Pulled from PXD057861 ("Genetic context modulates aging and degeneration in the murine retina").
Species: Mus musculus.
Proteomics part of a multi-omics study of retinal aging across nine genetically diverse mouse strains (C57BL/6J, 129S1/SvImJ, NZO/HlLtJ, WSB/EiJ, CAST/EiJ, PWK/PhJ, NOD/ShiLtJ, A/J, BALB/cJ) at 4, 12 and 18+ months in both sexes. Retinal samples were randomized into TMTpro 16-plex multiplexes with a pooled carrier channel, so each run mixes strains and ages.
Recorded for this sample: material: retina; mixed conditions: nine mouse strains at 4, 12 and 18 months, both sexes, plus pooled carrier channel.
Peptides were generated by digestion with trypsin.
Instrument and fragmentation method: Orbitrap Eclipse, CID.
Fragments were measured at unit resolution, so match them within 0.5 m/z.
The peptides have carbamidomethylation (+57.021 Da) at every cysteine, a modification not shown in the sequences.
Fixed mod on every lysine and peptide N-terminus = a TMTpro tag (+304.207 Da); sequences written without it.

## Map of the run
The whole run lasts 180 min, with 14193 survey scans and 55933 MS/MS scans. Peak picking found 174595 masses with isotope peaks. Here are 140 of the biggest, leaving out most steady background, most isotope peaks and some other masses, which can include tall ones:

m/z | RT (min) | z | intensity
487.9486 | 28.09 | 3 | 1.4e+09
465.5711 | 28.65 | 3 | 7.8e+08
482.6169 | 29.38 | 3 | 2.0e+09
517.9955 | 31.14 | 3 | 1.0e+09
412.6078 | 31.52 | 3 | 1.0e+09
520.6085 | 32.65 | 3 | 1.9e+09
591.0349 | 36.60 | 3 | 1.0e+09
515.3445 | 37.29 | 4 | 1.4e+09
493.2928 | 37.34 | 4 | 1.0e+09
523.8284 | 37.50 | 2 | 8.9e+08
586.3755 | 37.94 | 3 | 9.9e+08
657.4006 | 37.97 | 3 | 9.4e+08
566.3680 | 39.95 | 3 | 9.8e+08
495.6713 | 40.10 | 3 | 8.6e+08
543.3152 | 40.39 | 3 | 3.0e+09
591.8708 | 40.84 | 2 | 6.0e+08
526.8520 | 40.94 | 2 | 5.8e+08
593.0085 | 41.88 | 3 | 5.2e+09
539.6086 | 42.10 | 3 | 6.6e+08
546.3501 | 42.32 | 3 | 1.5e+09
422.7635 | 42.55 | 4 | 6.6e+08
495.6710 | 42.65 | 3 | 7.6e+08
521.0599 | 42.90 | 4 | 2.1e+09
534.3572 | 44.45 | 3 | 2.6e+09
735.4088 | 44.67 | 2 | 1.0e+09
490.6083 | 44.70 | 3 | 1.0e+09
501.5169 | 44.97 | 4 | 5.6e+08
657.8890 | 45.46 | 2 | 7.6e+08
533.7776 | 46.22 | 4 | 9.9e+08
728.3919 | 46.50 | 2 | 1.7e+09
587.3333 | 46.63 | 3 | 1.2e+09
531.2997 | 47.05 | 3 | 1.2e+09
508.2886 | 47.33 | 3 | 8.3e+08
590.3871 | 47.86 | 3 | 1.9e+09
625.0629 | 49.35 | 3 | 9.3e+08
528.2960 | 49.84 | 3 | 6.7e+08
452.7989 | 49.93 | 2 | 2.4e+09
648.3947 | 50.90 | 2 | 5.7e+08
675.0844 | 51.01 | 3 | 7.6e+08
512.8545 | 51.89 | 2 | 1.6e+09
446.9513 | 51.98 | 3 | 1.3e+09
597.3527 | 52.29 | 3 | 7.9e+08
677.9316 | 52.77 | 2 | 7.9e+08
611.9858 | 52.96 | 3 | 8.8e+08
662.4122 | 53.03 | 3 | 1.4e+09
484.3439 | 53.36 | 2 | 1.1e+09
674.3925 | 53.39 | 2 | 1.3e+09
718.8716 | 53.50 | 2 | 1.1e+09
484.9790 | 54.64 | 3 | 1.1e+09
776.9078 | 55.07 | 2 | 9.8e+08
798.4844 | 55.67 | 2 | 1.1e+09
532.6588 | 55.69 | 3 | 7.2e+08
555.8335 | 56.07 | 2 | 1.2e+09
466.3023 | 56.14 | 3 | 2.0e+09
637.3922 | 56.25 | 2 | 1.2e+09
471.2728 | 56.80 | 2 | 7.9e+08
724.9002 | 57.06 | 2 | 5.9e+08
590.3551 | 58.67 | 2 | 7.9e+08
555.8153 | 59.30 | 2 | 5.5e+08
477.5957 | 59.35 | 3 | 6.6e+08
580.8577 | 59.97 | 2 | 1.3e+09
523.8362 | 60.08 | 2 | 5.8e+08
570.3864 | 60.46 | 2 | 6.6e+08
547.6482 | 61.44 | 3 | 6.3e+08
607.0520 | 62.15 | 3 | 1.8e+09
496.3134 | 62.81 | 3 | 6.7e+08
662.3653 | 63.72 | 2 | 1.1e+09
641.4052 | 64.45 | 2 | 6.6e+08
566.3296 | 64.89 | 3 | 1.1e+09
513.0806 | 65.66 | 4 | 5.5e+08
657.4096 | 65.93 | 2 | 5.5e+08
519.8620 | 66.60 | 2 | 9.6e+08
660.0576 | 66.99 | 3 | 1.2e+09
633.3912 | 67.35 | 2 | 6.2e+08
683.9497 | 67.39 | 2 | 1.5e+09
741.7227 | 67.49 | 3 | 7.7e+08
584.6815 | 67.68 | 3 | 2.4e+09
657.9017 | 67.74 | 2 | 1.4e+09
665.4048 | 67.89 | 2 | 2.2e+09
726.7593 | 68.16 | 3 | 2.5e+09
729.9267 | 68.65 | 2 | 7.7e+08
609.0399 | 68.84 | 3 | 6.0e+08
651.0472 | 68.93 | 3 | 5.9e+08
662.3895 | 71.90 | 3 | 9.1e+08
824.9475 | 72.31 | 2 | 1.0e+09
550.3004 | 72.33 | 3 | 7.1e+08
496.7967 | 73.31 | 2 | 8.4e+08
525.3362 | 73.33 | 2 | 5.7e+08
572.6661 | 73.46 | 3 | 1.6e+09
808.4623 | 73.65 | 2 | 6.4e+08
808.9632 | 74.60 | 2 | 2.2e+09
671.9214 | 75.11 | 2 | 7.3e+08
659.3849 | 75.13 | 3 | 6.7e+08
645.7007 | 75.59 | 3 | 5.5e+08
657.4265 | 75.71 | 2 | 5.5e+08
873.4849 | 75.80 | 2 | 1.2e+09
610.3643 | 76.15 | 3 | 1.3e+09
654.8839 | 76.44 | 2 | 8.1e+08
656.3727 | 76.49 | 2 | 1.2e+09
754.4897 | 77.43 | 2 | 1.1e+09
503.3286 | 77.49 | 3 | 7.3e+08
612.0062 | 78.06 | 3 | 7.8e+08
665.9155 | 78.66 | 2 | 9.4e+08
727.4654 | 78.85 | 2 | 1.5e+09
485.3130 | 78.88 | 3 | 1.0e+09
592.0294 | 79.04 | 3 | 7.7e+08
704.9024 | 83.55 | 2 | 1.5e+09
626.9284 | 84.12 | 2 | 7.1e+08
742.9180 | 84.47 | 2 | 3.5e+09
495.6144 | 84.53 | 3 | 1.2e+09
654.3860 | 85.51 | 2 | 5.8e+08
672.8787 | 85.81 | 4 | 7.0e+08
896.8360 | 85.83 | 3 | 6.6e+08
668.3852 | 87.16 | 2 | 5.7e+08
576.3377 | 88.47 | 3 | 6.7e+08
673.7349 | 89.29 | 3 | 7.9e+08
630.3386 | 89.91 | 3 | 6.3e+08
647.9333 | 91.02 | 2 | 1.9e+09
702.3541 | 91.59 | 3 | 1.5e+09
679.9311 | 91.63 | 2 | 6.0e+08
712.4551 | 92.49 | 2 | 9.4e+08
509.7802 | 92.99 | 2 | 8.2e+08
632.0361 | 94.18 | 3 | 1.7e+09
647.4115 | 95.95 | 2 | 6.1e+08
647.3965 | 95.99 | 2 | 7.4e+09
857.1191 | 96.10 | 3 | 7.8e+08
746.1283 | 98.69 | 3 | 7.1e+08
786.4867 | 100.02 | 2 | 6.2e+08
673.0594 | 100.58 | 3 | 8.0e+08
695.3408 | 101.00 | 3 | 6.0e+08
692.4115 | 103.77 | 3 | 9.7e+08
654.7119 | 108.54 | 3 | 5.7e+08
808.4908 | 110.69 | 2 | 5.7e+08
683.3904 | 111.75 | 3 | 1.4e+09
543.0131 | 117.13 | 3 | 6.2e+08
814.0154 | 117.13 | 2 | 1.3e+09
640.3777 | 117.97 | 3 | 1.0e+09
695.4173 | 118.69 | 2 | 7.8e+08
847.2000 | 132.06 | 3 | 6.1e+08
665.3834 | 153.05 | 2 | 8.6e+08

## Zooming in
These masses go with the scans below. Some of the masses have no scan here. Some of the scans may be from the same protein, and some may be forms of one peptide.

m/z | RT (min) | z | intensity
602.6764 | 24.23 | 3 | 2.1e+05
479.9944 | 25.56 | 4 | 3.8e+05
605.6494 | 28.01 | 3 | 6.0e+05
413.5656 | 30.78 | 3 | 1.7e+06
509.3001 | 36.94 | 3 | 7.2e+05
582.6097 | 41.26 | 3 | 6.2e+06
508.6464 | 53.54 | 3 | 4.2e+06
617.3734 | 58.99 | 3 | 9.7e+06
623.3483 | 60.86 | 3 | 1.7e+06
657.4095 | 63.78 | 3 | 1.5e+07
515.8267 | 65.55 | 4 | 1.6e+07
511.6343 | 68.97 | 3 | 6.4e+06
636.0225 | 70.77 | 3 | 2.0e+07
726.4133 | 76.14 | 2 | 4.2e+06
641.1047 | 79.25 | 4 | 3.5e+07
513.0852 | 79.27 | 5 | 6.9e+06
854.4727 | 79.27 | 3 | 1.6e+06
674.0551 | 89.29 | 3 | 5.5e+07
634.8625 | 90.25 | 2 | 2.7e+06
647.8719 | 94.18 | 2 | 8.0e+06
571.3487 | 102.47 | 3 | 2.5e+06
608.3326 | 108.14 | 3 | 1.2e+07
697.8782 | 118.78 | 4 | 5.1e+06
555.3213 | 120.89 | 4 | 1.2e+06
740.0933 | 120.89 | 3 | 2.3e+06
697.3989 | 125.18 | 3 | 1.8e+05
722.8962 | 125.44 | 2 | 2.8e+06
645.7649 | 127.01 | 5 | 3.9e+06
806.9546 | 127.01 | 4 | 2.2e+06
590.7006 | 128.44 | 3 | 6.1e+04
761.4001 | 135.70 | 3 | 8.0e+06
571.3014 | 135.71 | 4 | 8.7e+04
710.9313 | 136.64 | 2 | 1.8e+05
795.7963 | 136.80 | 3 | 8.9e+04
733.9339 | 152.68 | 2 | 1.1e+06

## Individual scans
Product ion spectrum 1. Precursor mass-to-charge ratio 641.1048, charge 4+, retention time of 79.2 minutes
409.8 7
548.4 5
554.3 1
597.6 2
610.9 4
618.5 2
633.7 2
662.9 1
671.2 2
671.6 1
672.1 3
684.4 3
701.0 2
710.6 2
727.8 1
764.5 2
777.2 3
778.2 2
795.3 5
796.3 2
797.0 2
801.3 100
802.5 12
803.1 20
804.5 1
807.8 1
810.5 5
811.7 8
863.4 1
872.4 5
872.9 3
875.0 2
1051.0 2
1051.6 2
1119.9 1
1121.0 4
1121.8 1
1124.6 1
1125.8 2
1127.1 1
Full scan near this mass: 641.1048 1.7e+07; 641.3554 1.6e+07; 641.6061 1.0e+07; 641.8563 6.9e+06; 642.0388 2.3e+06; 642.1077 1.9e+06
Fragment assignments: 548.4: y2 | 409.8: y4^2 | 801.3: y10^2 | 1051.0: y15^2 | 610.9: b8^2 | 684.4: b9^2 | 872.4: b12^2 | 795.3: b5-H2O | 796.3: b5-H2O isotope
Putative peptide: RPPSAFFLFCSENRPK
Probability correct: 0.99
Source protein: High mobility group protein B2 (Hmgb2, P30681)

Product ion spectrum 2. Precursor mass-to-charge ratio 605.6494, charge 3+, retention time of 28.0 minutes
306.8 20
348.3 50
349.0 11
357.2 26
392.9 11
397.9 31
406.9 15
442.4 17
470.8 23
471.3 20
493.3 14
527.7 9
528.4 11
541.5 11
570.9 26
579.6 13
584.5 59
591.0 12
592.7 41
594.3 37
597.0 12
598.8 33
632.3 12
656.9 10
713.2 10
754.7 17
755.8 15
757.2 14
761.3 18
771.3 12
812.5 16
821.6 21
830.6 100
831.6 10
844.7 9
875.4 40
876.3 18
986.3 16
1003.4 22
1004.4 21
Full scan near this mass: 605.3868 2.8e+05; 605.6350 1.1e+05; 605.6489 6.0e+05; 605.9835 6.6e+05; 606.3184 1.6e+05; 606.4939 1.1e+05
Fragment assignments: 632.3: y5 | 761.3: y6 | 875.4: y7 | 1003.4: y8 | 306.8: b3^2 | 812.5: b5 | 406.9: b5^2 | 470.8: b6^2 | 527.7: b7^2 | 592.7: b8^2 | 656.9: b9^2 | 757.2: b11^2 | 584.5: a3 | 357.2: y3-NH3 or b4^2 | 876.3: y7 isotope
Putative peptide: HVATVQNEEEAQR
Probability correct: 0.99
Source protein: Uncharacterized protein C1orf21 homolog (Q8K207)

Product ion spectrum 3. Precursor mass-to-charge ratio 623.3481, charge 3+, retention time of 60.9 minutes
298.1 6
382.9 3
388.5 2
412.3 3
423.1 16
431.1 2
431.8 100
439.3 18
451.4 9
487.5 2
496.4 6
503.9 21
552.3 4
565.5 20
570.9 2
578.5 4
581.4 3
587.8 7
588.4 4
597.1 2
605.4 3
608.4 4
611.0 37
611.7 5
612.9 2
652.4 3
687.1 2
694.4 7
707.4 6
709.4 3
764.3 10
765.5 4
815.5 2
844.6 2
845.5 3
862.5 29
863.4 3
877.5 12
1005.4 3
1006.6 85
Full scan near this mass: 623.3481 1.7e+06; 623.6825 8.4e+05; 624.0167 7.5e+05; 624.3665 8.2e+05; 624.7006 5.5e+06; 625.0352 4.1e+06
Fragment assignments: 451.4: y1 | 565.5: y2 | 694.4: y3 | 862.5: y5 | 431.8: y5^2 | 496.4: y6^2 | 581.4: y8^2 | 578.5: b3 | 707.4: b4 | 764.3: b5 | 877.5: b6 | 439.3: b6^2 | 1006.6: b7 | 503.9: b7^2 | 552.3: b8^2 | 587.8: b9^2 | 652.4: b10^2 | 709.4: b11^2 | 844.6: y5-H2O | 845.5: y5-NH3 | 863.4: y5 isotope
Putative peptide: SSVEGLEPAENK
Probability correct: 0.99
Source protein: Signal recognition particle 14 kDa protein (Srp14, P16254)

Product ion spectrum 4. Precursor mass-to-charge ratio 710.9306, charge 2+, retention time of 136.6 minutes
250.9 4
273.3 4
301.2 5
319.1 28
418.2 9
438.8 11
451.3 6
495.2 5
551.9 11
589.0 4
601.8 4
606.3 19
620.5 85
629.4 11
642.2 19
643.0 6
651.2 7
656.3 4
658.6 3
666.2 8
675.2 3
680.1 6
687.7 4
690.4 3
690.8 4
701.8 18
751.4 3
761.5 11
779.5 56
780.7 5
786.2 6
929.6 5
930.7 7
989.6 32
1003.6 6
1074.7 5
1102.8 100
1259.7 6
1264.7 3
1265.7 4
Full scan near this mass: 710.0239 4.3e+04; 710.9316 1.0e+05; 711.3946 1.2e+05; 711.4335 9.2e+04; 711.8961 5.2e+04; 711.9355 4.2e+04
Fragment assignments: 319.1: y2 | 273.3: y4^2 | 642.2: y5 | 1003.6: y8 | 418.2: b1 | 666.2: b3 | 779.5: b4 | 989.6: b6 | 1102.8: b7 | 620.5: b8^2 | 301.2: y2-H2O | 761.5: b4-H2O | 751.4: a4 | 1074.7: a7 | 701.8: p-H2O^2 | 643.0: y5 isotope
Putative peptide: LFTLPLLHY
Probability correct: 0.99
Source protein: Leucine-rich repeat-containing protein 47 (Lrrc47, Q505F5)

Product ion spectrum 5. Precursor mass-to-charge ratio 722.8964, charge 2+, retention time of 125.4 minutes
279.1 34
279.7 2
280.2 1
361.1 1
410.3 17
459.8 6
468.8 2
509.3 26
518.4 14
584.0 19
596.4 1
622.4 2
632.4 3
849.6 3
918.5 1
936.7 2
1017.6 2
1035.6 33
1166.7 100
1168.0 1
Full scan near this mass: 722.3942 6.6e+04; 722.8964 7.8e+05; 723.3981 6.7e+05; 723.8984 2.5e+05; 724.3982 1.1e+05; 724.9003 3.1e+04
Fragment assignments: 279.1: y2 | 410.3: y3 | 509.3: y4 | 622.4: b3 | 849.6: b5 | 936.7: b6 | 1035.6: b7 | 1166.7: b8 | 632.4: b9^2
Putative peptide: GIFVQSVMPY
Probability correct: 0.99
Source protein: Very-long-chain 3-oxoacyl-CoA reductase (Hsd17b12, O70503)

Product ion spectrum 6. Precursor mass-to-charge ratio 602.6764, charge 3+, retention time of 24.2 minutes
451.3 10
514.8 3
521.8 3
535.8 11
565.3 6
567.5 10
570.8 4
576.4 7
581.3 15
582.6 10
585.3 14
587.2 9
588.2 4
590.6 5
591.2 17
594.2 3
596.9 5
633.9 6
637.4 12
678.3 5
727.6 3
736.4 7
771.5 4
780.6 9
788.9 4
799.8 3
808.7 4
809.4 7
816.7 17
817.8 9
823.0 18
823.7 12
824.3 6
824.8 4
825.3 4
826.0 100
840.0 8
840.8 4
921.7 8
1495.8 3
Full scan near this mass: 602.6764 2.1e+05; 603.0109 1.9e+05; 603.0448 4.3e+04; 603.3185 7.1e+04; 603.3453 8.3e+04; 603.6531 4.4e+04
Fragment assignments: 451.3: y1 | 637.4: y3 | 736.4: y4 | 535.8: b6^2 | 585.3: b7^2 | 678.3: b9^2 | 576.4: b7-H2O^2 | 596.9: p-H2O^3
Putative peptide: RTEHNQVGEK
Probability correct: 0.90
Source protein: a variant or close relative of Lamina-associated polypeptide 2, isoforms beta/delta/epsilon/gamma (Tmpo, Q61029)

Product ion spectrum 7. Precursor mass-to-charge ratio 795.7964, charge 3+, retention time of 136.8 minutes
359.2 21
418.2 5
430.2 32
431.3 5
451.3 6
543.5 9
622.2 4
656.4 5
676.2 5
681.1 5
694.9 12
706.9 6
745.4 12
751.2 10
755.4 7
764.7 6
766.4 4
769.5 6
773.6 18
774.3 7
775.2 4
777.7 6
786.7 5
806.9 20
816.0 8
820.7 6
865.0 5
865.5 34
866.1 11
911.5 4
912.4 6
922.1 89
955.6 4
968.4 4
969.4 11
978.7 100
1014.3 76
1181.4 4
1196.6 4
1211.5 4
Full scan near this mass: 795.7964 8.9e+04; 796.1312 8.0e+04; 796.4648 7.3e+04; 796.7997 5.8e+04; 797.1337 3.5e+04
Fragment assignments: 359.2: y3 | 430.2: y4 | 656.4: y6 | 755.4: y7 | 955.6: y9 | 418.2: b1 | 745.4: b4 | 1196.6: b9 | 766.4: b12^2 | 816.0: b13^2 | 865.5: b14^2 | 922.1: b15^2 | 978.7: b16^2 | 1014.3: b17^2 | 706.9: b11-H2O^2 | 806.9: b13-H2O^2 | 969.4: b16-H2O^2 | 543.5: y5 or y10-NH3^2 | 431.3: y4 isotope
Putative peptide: IVVEPPDAASFTVVLLAPSR
Probability correct: 0.90
Source protein: Ras-specific guanine nucleotide-releasing factor 2 (Rasgrf2, P70392)

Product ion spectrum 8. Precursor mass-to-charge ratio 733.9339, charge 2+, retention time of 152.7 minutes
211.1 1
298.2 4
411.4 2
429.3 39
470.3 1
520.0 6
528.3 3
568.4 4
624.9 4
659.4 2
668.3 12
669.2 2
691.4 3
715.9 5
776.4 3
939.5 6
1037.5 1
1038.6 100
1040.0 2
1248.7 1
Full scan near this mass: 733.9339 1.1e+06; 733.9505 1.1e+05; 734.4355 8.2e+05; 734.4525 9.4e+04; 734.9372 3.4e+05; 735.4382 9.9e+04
Fragment assignments: 429.3: y4 | 528.3: y5 | 691.4: y6 | 776.4: b4 | 939.5: b5 | 1038.6: b6 | 1248.7: b8 | 668.3: b9^2 | 411.4: y4-H2O
Putative peptide: ATLWYVPLSL
Probability correct: 0.90
Source protein: Cytosolic acyl coenzyme A thioester hydrolase (Acot7, Q91V12)

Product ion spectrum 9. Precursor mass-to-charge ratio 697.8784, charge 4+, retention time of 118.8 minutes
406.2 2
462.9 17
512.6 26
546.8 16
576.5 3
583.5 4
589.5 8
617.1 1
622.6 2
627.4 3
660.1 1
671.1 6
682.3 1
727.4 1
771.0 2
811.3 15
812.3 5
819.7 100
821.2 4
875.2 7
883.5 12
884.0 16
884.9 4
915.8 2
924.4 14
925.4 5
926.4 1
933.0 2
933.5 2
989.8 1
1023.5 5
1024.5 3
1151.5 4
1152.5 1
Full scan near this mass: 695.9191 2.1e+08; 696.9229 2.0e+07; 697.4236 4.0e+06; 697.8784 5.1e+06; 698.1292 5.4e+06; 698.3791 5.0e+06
Fragment assignments: 627.4: y8^2 | 671.1: y9^2 | 771.0: y11^2 | 819.7: y12^2 | 546.8: y12^3 | 884.0: y13^2 | 589.5: y13^3 | 682.3: b3 | 811.3: b4 | 924.4: b5 | 462.9: b5^2 | 1023.5: b6 | 512.6: b6^2 | 1151.5: b7 | 812.3: b4 isotope | 925.4: b5 isotope | 1024.5: b6 isotope | 1152.5: b7 isotope
Putative peptide: DMMELVQPSISGVDLDKFR
Probability correct: 0.99
Source protein: Secretagogin (Scgn, Q91WD9)

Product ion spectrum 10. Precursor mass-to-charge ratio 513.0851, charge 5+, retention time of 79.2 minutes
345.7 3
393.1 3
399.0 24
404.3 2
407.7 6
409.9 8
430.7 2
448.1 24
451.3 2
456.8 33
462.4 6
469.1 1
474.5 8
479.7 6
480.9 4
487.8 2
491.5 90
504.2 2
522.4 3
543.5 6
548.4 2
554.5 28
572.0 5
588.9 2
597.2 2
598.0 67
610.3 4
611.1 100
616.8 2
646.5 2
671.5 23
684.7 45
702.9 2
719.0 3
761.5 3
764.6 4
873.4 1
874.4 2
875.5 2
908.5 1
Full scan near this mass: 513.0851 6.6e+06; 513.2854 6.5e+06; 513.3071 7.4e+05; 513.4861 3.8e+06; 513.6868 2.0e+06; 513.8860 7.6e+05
The same neutral mass as scan 1, in a different charge state and at about the same time. Recurring here: scan 1's b8^2, b9^2, y2 and y4^2.
Fragment assignments: 548.4: y2 | 409.9: y4^2 | 474.5: y5^2 | 598.0: y7^2 | 671.5: y8^2 | 448.1: y8^3 | 554.5: b7^2 | 611.1: b8^2 | 684.7: b9^2 | 764.6: b10^2 | 719.0: y9-H2O^2
Putative peptide: RPPSAFFLFCSENRPK
Probability correct: 0.99
Source protein: High mobility group protein B2 (Hmgb2, P30681)

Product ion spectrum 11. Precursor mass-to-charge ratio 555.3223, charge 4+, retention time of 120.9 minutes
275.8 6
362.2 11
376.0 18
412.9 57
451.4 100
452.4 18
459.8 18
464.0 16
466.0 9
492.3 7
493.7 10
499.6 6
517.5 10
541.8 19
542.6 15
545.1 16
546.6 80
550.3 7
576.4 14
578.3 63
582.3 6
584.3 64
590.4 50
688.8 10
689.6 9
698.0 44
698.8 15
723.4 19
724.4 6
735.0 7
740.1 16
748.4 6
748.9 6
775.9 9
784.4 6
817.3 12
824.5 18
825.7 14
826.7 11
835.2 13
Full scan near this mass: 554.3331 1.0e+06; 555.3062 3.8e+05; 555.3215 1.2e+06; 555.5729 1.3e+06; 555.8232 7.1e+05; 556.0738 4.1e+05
Fragment assignments: 451.4: y1 | 550.3: y2 | 275.8: y2^2 | 698.0: y10^2 | 748.4: y11^2 | 576.4: b3 | 723.4: b4 | 824.5: b5 | 412.9: b5^2 | 784.4: b12^2 | 835.2: b13^2 | 452.4: y1 isotope | 724.4: b4 isotope
Putative peptide: TGLFTPDLAFEATVK
Probability correct: 0.99
Source protein: a variant or close relative of Dynamin-1 (Dnm1, P39053)

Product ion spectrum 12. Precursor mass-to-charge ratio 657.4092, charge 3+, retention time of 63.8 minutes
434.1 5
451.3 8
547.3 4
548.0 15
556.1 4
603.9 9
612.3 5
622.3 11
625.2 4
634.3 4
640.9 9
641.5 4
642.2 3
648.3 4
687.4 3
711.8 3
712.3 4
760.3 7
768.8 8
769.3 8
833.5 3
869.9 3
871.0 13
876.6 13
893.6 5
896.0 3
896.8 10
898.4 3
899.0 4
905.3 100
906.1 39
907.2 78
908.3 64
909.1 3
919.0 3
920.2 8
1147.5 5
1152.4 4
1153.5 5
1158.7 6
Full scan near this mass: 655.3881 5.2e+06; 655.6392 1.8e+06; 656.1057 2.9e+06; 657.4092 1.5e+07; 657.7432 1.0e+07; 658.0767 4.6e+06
Fragment assignments: 451.3: y1 | 548.0: y4^2 | 612.3: y5^2 | 634.3: b3 | 876.6: b5
Putative peptide: ELSIEKPNK
Probability correct: 0.90
Source protein: Microtubule-associated protein (Map4, E9PZ43)

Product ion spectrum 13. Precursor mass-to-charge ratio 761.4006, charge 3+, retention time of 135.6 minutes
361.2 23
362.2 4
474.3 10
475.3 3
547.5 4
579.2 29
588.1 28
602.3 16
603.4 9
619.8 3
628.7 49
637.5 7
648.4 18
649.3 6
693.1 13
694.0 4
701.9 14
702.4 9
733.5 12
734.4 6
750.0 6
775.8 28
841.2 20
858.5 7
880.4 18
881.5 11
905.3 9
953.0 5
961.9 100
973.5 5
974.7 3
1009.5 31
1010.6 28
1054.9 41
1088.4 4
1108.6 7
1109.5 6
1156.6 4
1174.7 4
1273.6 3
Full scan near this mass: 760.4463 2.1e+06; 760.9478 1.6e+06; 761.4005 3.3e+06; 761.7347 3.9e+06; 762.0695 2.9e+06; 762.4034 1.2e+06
Fragment assignments: 361.2: y2 | 474.3: y3 | 602.3: y4 | 733.5: y5 | 880.4: y6 | 1009.5: y7 | 1108.6: y8 | 547.5: b2 | 648.4: b3 | 858.5: b5 | 973.5: b6 | 1174.7: b8 | 588.1: b8^2 | 1273.6: b9 | 637.5: b9^2 | 701.9: b10^2 | 775.8: b11^2 | 841.2: b12^2 | 905.3: b13^2 | 961.9: b14^2 | 1054.9: b15^2 | 1156.6: b8-H2O | 628.7: b9-H2O^2 | 693.1: b10-H2O^2 | 362.2: y2 isotope | 475.3: y3 isotope | 649.3: b3 isotope | 734.4: y5 isotope | 881.5: y6 isotope
Putative peptide: LETPLDNSVEFMQIWR
Probability correct: 0.99
Source protein: Secretagogin (Scgn, Q91WD9)

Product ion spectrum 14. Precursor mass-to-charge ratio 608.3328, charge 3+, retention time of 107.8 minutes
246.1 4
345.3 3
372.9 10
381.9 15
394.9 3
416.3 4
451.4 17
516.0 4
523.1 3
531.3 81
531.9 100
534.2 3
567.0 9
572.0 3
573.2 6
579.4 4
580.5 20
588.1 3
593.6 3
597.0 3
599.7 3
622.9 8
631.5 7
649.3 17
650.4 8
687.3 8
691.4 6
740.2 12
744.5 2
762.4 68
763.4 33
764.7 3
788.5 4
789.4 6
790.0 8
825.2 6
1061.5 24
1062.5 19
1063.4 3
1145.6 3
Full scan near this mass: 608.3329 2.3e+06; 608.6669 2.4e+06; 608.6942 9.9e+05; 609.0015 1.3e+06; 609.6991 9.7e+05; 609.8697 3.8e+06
Fragment assignments: 246.1: y2 | 345.3: y3 | 416.3: y4 | 691.4: y6 | 1061.5: y9 | 531.3: y9^2 | 649.3: b4 | 762.4: b5 | 381.9: b5^2 | 567.0: b8^2 | 740.2: b11^2 | 789.4: b12^2 | 687.3: y12-NH3^2 or y12-H2O^2 | 650.4: b4 isotope | 763.4: b5 isotope | 1062.5: y9 isotope
Putative peptide: AGDTIPCIFQAVAR
Probability correct: 0.90
Source protein: Long-chain fatty acid transport protein 1 (Slc27a1, Q60714)

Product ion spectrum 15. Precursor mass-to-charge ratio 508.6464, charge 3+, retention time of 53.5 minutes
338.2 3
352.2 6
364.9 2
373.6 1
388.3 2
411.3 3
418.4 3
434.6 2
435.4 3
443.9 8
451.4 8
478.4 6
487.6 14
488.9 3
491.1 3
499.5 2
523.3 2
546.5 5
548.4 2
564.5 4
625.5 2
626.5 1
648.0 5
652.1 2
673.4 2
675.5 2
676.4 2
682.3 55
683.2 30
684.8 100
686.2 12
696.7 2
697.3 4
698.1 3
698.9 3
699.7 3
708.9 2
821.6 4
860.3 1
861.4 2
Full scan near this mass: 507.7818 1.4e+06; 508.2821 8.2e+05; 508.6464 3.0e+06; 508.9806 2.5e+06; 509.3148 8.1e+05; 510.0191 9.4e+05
Fragment assignments: 451.4: y1 | 564.5: y2 | 821.6: y4 | 411.3: y4^2 | 418.4: b1 | 675.5: a3
Putative peptide: IREPCLK
Probability correct: 0.50
Source protein: Dynamin-1 (Dnm1, P39053), if the peptide is right

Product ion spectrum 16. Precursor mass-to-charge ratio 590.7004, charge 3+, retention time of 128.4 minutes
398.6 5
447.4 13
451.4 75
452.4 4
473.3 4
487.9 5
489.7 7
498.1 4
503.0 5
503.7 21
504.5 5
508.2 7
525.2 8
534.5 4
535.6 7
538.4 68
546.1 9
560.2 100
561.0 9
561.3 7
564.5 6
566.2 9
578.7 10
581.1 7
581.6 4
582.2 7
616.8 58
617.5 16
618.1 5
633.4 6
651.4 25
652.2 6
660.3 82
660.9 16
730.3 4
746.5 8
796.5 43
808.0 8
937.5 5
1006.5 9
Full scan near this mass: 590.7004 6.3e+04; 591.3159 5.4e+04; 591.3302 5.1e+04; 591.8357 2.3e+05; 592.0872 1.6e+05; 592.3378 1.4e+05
Fragment assignments: 451.4: y1 | 538.4: y2 | 651.4: y3 | 487.9: y6^2 | 796.5: b4 | 447.4: b5^2 | 1006.5: b6 | 503.7: b6^2 | 560.2: b7^2 | 616.8: b8^2 | 660.3: b9^2 | 633.4: y3-H2O | 746.5: y4-H2O | 452.4: y1 isotope | 652.2: y3 isotope
Putative peptide: AFCIPLLLSK
Probability correct: 0.99
Source protein: AA987161 protein (Zfp729b, Q80VN4)

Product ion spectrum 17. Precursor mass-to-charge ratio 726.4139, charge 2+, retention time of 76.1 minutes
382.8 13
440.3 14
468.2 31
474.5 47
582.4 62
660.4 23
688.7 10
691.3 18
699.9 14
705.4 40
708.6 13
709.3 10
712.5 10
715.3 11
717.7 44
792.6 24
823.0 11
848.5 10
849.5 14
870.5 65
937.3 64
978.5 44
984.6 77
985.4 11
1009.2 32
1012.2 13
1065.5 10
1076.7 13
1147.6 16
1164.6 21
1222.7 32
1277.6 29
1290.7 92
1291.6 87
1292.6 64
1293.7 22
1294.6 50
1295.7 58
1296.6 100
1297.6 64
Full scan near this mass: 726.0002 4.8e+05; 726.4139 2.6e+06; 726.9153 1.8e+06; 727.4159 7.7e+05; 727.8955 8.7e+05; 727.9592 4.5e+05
Fragment assignments: 474.5: y4 | 660.4: y6 | 870.5: y8 | 984.6: y9 | 468.2: b1 | 582.4: b2 | 792.6: b4 | 849.5: b5 | 978.5: b6 | 1065.5: b7 | 1164.6: b8 | 1277.6: b9 | 1147.6: b8-NH3 | 440.3: a1 | 717.7: p-H2O^2 | 985.4: y9 isotope
Putative peptide: YNPIGESVLR
Probability correct: 0.99
Source protein: AMP deaminase 2 (Ampd2, Q9DBT5)

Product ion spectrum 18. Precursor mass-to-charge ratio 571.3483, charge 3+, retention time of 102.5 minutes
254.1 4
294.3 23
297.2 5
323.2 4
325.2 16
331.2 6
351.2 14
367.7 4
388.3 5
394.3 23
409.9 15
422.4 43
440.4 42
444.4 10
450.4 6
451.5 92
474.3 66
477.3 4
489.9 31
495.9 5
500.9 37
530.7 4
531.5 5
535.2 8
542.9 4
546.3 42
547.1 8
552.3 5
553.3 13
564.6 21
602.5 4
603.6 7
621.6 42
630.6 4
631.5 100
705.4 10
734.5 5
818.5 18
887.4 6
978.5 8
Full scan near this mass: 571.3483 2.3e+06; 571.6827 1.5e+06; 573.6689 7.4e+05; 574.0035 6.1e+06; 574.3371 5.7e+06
Fragment assignments: 451.5: y1 | 564.6: y2 | 621.6: y3 | 734.5: y4 | 705.4: b4 | 818.5: b5 | 409.9: b5^2 | 978.5: b6 | 489.9: b6^2 | 546.3: b7^2 | 631.5: b9^2 | 603.6: y3-H2O
Putative peptide: SELALCLGLK
Probability correct: 0.99
Source protein: Secretagogin (Scgn, Q91WD9)

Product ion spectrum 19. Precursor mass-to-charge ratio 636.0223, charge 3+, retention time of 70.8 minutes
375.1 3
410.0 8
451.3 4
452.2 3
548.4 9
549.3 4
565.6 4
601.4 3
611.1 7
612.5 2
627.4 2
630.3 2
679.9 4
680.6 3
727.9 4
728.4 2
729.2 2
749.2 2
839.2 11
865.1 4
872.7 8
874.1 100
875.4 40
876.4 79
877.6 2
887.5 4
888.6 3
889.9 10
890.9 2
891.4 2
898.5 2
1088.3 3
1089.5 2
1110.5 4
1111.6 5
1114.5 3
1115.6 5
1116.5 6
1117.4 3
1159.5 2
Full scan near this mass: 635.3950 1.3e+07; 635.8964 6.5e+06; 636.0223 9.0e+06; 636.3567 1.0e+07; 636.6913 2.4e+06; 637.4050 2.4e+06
Fragment assignments: 451.3: y1 | 548.4: y2 | 410.0: y4^2 | 727.9: y9^2 | 565.6: b2 | 872.7: b4 | 679.9: b8^2 | 549.3: y2 isotope
Putative peptide: FLFCSENRPK
Probability correct: 0.80
Source protein: High mobility group protein B2 (Hmgb2, P30681), if the peptide is right

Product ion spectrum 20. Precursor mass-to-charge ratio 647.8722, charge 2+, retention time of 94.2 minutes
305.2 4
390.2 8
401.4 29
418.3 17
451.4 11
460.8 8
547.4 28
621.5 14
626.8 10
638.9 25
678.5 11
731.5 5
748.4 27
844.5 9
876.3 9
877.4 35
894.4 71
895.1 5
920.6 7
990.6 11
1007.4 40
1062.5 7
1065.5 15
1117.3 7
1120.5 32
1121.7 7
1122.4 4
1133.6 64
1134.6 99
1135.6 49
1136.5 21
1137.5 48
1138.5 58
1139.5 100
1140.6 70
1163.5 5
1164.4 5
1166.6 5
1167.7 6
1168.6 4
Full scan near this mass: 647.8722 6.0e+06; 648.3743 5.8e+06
Fragment assignments: 401.4: y3 | 748.4: y6 | 877.4: y7 | 418.3: b1 | 547.4: b2 | 678.5: b3 | 894.4: b5 | 1007.4: b6 | 1120.5: b7 | 731.5: y6-NH3 | 876.3: b5-H2O | 390.2: a1 | 638.9: p-H2O^2 | 1121.7: b7 isotope
Putative peptide: LEMSELLR
Probability correct: 0.99
Source protein: Sterile alpha motif domain-containing protein 11 (Samd11, Q1RNF8)

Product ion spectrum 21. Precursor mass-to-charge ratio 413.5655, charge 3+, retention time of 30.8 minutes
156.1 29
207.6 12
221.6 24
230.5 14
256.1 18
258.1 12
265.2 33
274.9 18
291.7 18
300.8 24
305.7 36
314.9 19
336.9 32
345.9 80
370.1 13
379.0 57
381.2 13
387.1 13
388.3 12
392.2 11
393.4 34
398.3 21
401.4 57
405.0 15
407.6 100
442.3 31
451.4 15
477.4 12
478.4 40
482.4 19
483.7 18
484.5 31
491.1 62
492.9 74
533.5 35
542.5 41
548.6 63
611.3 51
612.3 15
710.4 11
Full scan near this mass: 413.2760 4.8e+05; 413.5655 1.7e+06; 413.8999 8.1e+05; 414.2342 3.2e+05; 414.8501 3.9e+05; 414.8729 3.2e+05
Fragment assignments: 156.1: y1 | 482.4: y4 | 611.3: y5 | 710.4: y6 | 442.3: b1 | 221.6: b1^2 | 265.2: b2^2 | 314.9: b3^2 | 379.0: b4^2 | 492.9: b6^2 | 542.5: b7^2 | 407.6: p-H2O^3 | 612.3: y5 isotope
Putative peptide: HSVEVQVH
Probability correct: 0.98
Source protein: Cytosolic acyl coenzyme A thioester hydrolase (Acot7, Q91V12)

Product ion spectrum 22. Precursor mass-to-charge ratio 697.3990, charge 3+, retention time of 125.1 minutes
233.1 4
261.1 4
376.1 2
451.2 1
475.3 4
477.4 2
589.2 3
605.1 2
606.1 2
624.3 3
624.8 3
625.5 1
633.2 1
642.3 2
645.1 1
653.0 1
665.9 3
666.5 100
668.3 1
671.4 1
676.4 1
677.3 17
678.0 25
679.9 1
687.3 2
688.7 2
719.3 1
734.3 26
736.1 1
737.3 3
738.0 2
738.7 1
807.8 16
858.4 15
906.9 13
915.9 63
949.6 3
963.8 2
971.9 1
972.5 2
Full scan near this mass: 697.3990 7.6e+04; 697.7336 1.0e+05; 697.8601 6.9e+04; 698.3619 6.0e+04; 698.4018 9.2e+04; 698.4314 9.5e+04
Fragment assignments: none made
Putative peptide: no reliable match

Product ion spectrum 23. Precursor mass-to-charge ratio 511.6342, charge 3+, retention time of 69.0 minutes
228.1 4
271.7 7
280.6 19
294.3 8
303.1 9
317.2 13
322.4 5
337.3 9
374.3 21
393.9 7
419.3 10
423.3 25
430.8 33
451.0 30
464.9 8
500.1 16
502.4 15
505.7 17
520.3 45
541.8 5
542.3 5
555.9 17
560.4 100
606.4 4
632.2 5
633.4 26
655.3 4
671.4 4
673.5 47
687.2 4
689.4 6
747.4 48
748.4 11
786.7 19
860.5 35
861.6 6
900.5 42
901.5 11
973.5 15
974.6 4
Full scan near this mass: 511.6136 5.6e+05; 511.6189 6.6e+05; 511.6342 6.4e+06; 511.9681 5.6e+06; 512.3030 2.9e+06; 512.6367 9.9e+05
Fragment assignments: 322.4: y2 | 423.3: y3 | 560.4: y4 | 280.6: y4^2 | 673.5: y5 | 337.3: y5^2 | 393.9: y6^2 | 900.5: y7 | 451.0: y7^2 | 419.3: b1 | 520.3: b2 | 633.4: b3 | 317.2: b3^2 | 747.4: b4 | 374.3: b4^2 | 860.5: b5 | 430.8: b5^2 | 973.5: b6 | 555.9: b7^2 | 606.4: b8^2 | 542.3: y4-H2O | 655.3: y5-H2O | 502.4: b2-H2O | 505.7: p-H2O^3 | 748.4: b4 isotope | 861.6: b5 isotope | 901.5: y7 isotope | 974.6: b6 isotope
Putative peptide: NTINLIHTFR
Probability correct: 0.99
Source protein: Actin-related protein 2/3 complex subunit 2 (Arpc2, Q9CVB6)

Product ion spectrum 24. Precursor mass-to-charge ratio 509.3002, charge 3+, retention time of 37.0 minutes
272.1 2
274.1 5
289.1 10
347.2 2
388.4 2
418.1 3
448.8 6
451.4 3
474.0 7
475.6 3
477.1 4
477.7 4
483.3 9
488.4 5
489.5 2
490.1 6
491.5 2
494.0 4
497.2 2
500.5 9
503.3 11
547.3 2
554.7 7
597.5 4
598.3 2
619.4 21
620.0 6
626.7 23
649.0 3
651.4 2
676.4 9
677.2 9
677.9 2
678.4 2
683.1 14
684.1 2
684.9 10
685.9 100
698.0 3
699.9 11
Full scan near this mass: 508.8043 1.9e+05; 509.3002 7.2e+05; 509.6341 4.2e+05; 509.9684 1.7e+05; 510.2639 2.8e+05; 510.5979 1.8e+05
Fragment assignments: 289.1: y2 | 619.4: b5^2 | 676.4: b6^2 | 503.3: p-H2O^3
Putative peptide: LEKEENR
Probability correct: 0.99
Source protein: cAMP-dependent protein kinase type I-beta regulatory subunit (Prkar1b, P12849)

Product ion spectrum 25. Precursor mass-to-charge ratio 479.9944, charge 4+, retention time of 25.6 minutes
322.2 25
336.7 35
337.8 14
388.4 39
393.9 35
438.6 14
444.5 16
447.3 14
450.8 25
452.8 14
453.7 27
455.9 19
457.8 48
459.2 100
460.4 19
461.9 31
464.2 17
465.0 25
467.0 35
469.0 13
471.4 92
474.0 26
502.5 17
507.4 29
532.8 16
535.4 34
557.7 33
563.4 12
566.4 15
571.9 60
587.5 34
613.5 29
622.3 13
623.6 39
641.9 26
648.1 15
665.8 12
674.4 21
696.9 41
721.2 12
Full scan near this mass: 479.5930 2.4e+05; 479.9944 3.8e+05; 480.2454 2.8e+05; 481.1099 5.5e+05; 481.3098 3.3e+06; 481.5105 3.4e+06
Fragment assignments: 322.2: y2 | 459.2: y3 | 587.5: y4 | 674.4: y5 | 388.4: y6^2 | 452.8: y7^2 | 502.5: y8^2 | 566.4: y9^2 | 623.6: y10^2 | 461.9: y11^3 | 535.4: b2 | 336.7: b3^2 | 393.9: b4^2 | 457.8: b5^2 | 571.9: b7^2 | 613.5: b8-H2O^2 | 507.4: b6^2 or a2 | 460.4: y3 isotope
Putative peptide: TEHNQVETSQHFR
Probability correct: 0.99
Source protein: a variant or close relative of Lamina-associated polypeptide 2, isoforms beta/delta/epsilon/gamma (Tmpo, Q61029)

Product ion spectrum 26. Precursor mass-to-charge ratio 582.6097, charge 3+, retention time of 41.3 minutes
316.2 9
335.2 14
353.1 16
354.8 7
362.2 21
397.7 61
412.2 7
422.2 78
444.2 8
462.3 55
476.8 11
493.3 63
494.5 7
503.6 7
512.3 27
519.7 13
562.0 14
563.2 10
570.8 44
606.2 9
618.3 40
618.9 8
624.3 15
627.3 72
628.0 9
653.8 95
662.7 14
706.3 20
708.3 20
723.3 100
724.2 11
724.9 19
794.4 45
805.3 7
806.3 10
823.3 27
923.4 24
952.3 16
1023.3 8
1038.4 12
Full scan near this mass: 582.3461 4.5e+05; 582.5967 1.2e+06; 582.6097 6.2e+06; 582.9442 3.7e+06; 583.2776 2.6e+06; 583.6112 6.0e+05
Fragment assignments: 335.2: y2 | 422.2: y3 | 493.3: y4 | 708.3: y6 | 354.8: y6^2 | 823.3: y7 | 412.2: y7^2 | 952.3: y8 | 476.8: y8^2 | 1023.3: y9 | 512.3: y9^2 | 562.0: y10^2 | 624.3: b3 | 723.3: b4 | 794.4: b5 | 923.4: b6 | 462.3: b6^2 | 1038.4: b7 | 519.7: b7^2 | 627.3: b9^2 | 662.7: b10^2 | 706.3: b11^2 | 805.3: y7-H2O | 806.3: y7-NH3 | 606.2: b3-H2O | 618.3: b9-H2O^2 | 653.8: b10-H2O^2 | 724.2: b4 isotope
Putative peptide: SMTVAEDQSASCR
Probability correct: 0.99
Source protein: Microtubule-associated protein (Map4, E9PZ43)

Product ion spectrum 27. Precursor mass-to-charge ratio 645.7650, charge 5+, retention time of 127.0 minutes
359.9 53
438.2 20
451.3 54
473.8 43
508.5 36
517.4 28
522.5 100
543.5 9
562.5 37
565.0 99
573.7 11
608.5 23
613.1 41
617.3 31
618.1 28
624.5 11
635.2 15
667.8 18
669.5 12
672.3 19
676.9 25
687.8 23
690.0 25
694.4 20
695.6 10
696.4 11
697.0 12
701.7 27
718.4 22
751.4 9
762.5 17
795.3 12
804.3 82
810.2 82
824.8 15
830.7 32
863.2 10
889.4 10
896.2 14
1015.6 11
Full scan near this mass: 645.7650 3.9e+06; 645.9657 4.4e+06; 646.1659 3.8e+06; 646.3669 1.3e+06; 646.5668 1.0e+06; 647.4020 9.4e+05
Fragment assignments: 451.3: y1 | 522.5: y2 | 718.4: y4 | 359.9: y4^2 | 562.5: y7^2 | 613.1: y8^2 | 669.5: y9^2 | 804.3: y12^2 | 762.5: b5 | 810.2: b14^2 | 1015.6: b8-H2O | 751.4: b13-H2O^2
Putative peptide: LSAGELASLSASQVPTALTFEEPVAK
Probability correct: 0.90
Source protein: Microtubule-associated protein (Map4, E9PZ43)

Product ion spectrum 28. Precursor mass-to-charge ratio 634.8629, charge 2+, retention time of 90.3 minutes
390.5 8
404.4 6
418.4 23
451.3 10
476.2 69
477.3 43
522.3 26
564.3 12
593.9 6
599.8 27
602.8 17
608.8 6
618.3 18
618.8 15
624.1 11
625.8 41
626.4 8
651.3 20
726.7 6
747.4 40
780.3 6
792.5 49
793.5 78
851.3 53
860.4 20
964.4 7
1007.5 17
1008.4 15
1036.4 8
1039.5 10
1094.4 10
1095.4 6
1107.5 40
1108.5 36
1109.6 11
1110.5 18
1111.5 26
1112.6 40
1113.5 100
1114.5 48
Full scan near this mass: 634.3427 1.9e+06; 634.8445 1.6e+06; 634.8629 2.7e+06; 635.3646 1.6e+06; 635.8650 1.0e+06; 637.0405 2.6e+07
Fragment assignments: 522.3: y4 | 651.3: y5 | 780.3: y6 | 851.3: y7 | 418.4: b1 | 618.3: b3 | 747.4: b4 | 860.4: b5 | 1007.5: b6 | 1094.4: b7 | 625.8: p-H2O^2 | 1095.4: b7 isotope
Putative peptide: IAEELFSR
Probability correct: 0.99
Source protein: AMP deaminase 2 (Ampd2, Q9DBT5)

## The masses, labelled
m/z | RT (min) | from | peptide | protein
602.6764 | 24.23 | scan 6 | RTEHNQVGEK | a variant or close relative of Tmpo
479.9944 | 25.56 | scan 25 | TEHNQVETSQHFR | a variant or close relative of Tmpo
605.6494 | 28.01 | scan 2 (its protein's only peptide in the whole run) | HVATVQNEEEAQR | Uncharacterized protein C1orf21 homolog (Q8K207) (rests on one peptide)
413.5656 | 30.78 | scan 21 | HSVEVQVH | Acot7
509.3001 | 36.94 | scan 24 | LEKEENR | Prkar1b
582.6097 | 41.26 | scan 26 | SMTVAEDQSASCR | Map4
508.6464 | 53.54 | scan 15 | IREPCLK (uncertain) | Dnm1, if the peptide is right
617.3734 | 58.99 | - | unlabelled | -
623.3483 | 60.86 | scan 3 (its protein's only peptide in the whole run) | SSVEGLEPAENK | Srp14 (rests on one peptide)
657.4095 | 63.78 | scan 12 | ELSIEKPNK | Map4
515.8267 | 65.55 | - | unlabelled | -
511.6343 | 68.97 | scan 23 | NTINLIHTFR | Arpc2
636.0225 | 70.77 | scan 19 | FLFCSENRPK (uncertain) | Hmgb2, if the peptide is right
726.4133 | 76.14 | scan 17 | YNPIGESVLR | Ampd2
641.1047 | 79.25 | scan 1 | RPPSAFFLFCSENRPK | Hmgb2
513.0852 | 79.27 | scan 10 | RPPSAFFLFCSENRPK | Hmgb2
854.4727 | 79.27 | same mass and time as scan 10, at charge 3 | RPPSAFFLFCSENRPK | Hmgb2
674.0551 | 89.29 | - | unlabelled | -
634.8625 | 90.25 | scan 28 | IAEELFSR | Ampd2
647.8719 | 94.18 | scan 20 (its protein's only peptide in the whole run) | LEMSELLR | Samd11 (rests on one peptide)
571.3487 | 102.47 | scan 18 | SELALCLGLK | Scgn
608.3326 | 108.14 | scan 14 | AGDTIPCIFQAVAR | Slc27a1
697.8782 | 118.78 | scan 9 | DMMELVQPSISGVDLDKFR | Scgn
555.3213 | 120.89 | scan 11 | TGLFTPDLAFEATVK | a variant or close relative of Dnm1
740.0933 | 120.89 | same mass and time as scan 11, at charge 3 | TGLFTPDLAFEATVK | a variant or close relative of Dnm1
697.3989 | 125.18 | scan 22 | unlabelled | -
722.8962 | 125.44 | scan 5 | GIFVQSVMPY | Hsd17b12
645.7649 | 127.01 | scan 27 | LSAGELASLSASQVPTALTFEEPVAK | Map4
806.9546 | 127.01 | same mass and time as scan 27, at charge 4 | LSAGELASLSASQVPTALTFEEPVAK | Map4
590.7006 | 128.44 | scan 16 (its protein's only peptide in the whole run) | AFCIPLLLSK | Zfp729b (rests on one peptide)
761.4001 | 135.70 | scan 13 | LETPLDNSVEFMQIWR | Scgn
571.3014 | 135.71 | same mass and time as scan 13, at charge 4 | LETPLDNSVEFMQIWR | Scgn
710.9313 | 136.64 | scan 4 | LFTLPLLHY | Lrrc47
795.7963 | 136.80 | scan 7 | IVVEPPDAASFTVVLLAPSR | Rasgrf2
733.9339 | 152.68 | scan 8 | ATLWYVPLSL | Acot7

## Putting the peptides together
- Scans 6 and 25: 2 peptides of Lamina-associated polypeptide 2, isoforms beta/delta/epsilon/gamma (Tmpo, Q61029) or of its close relatives.
- Scans 8 and 21: 2 peptides of Cytosolic acyl coenzyme A thioester hydrolase (Acot7, Q91V12). These scans cover residues 135-142 and 159-168 of its 381 residues.
- Scans 9, 13 and 18: 3 peptides of Secretagogin (Scgn, Q91WD9). These scans cover residues 100-115, 228-246 and 264-273 of its 276 residues.
- Scans 12, 26 and 27: 3 peptides of Microtubule-associated protein (Map4, E9PZ43). These scans cover residues 91-99 and 352-390 of its 933 residues.
- Scans 17 and 28: 2 peptides of AMP deaminase 2 (Ampd2, Q9DBT5). These scans cover residues 71-78 and 440-449 of its 824 residues.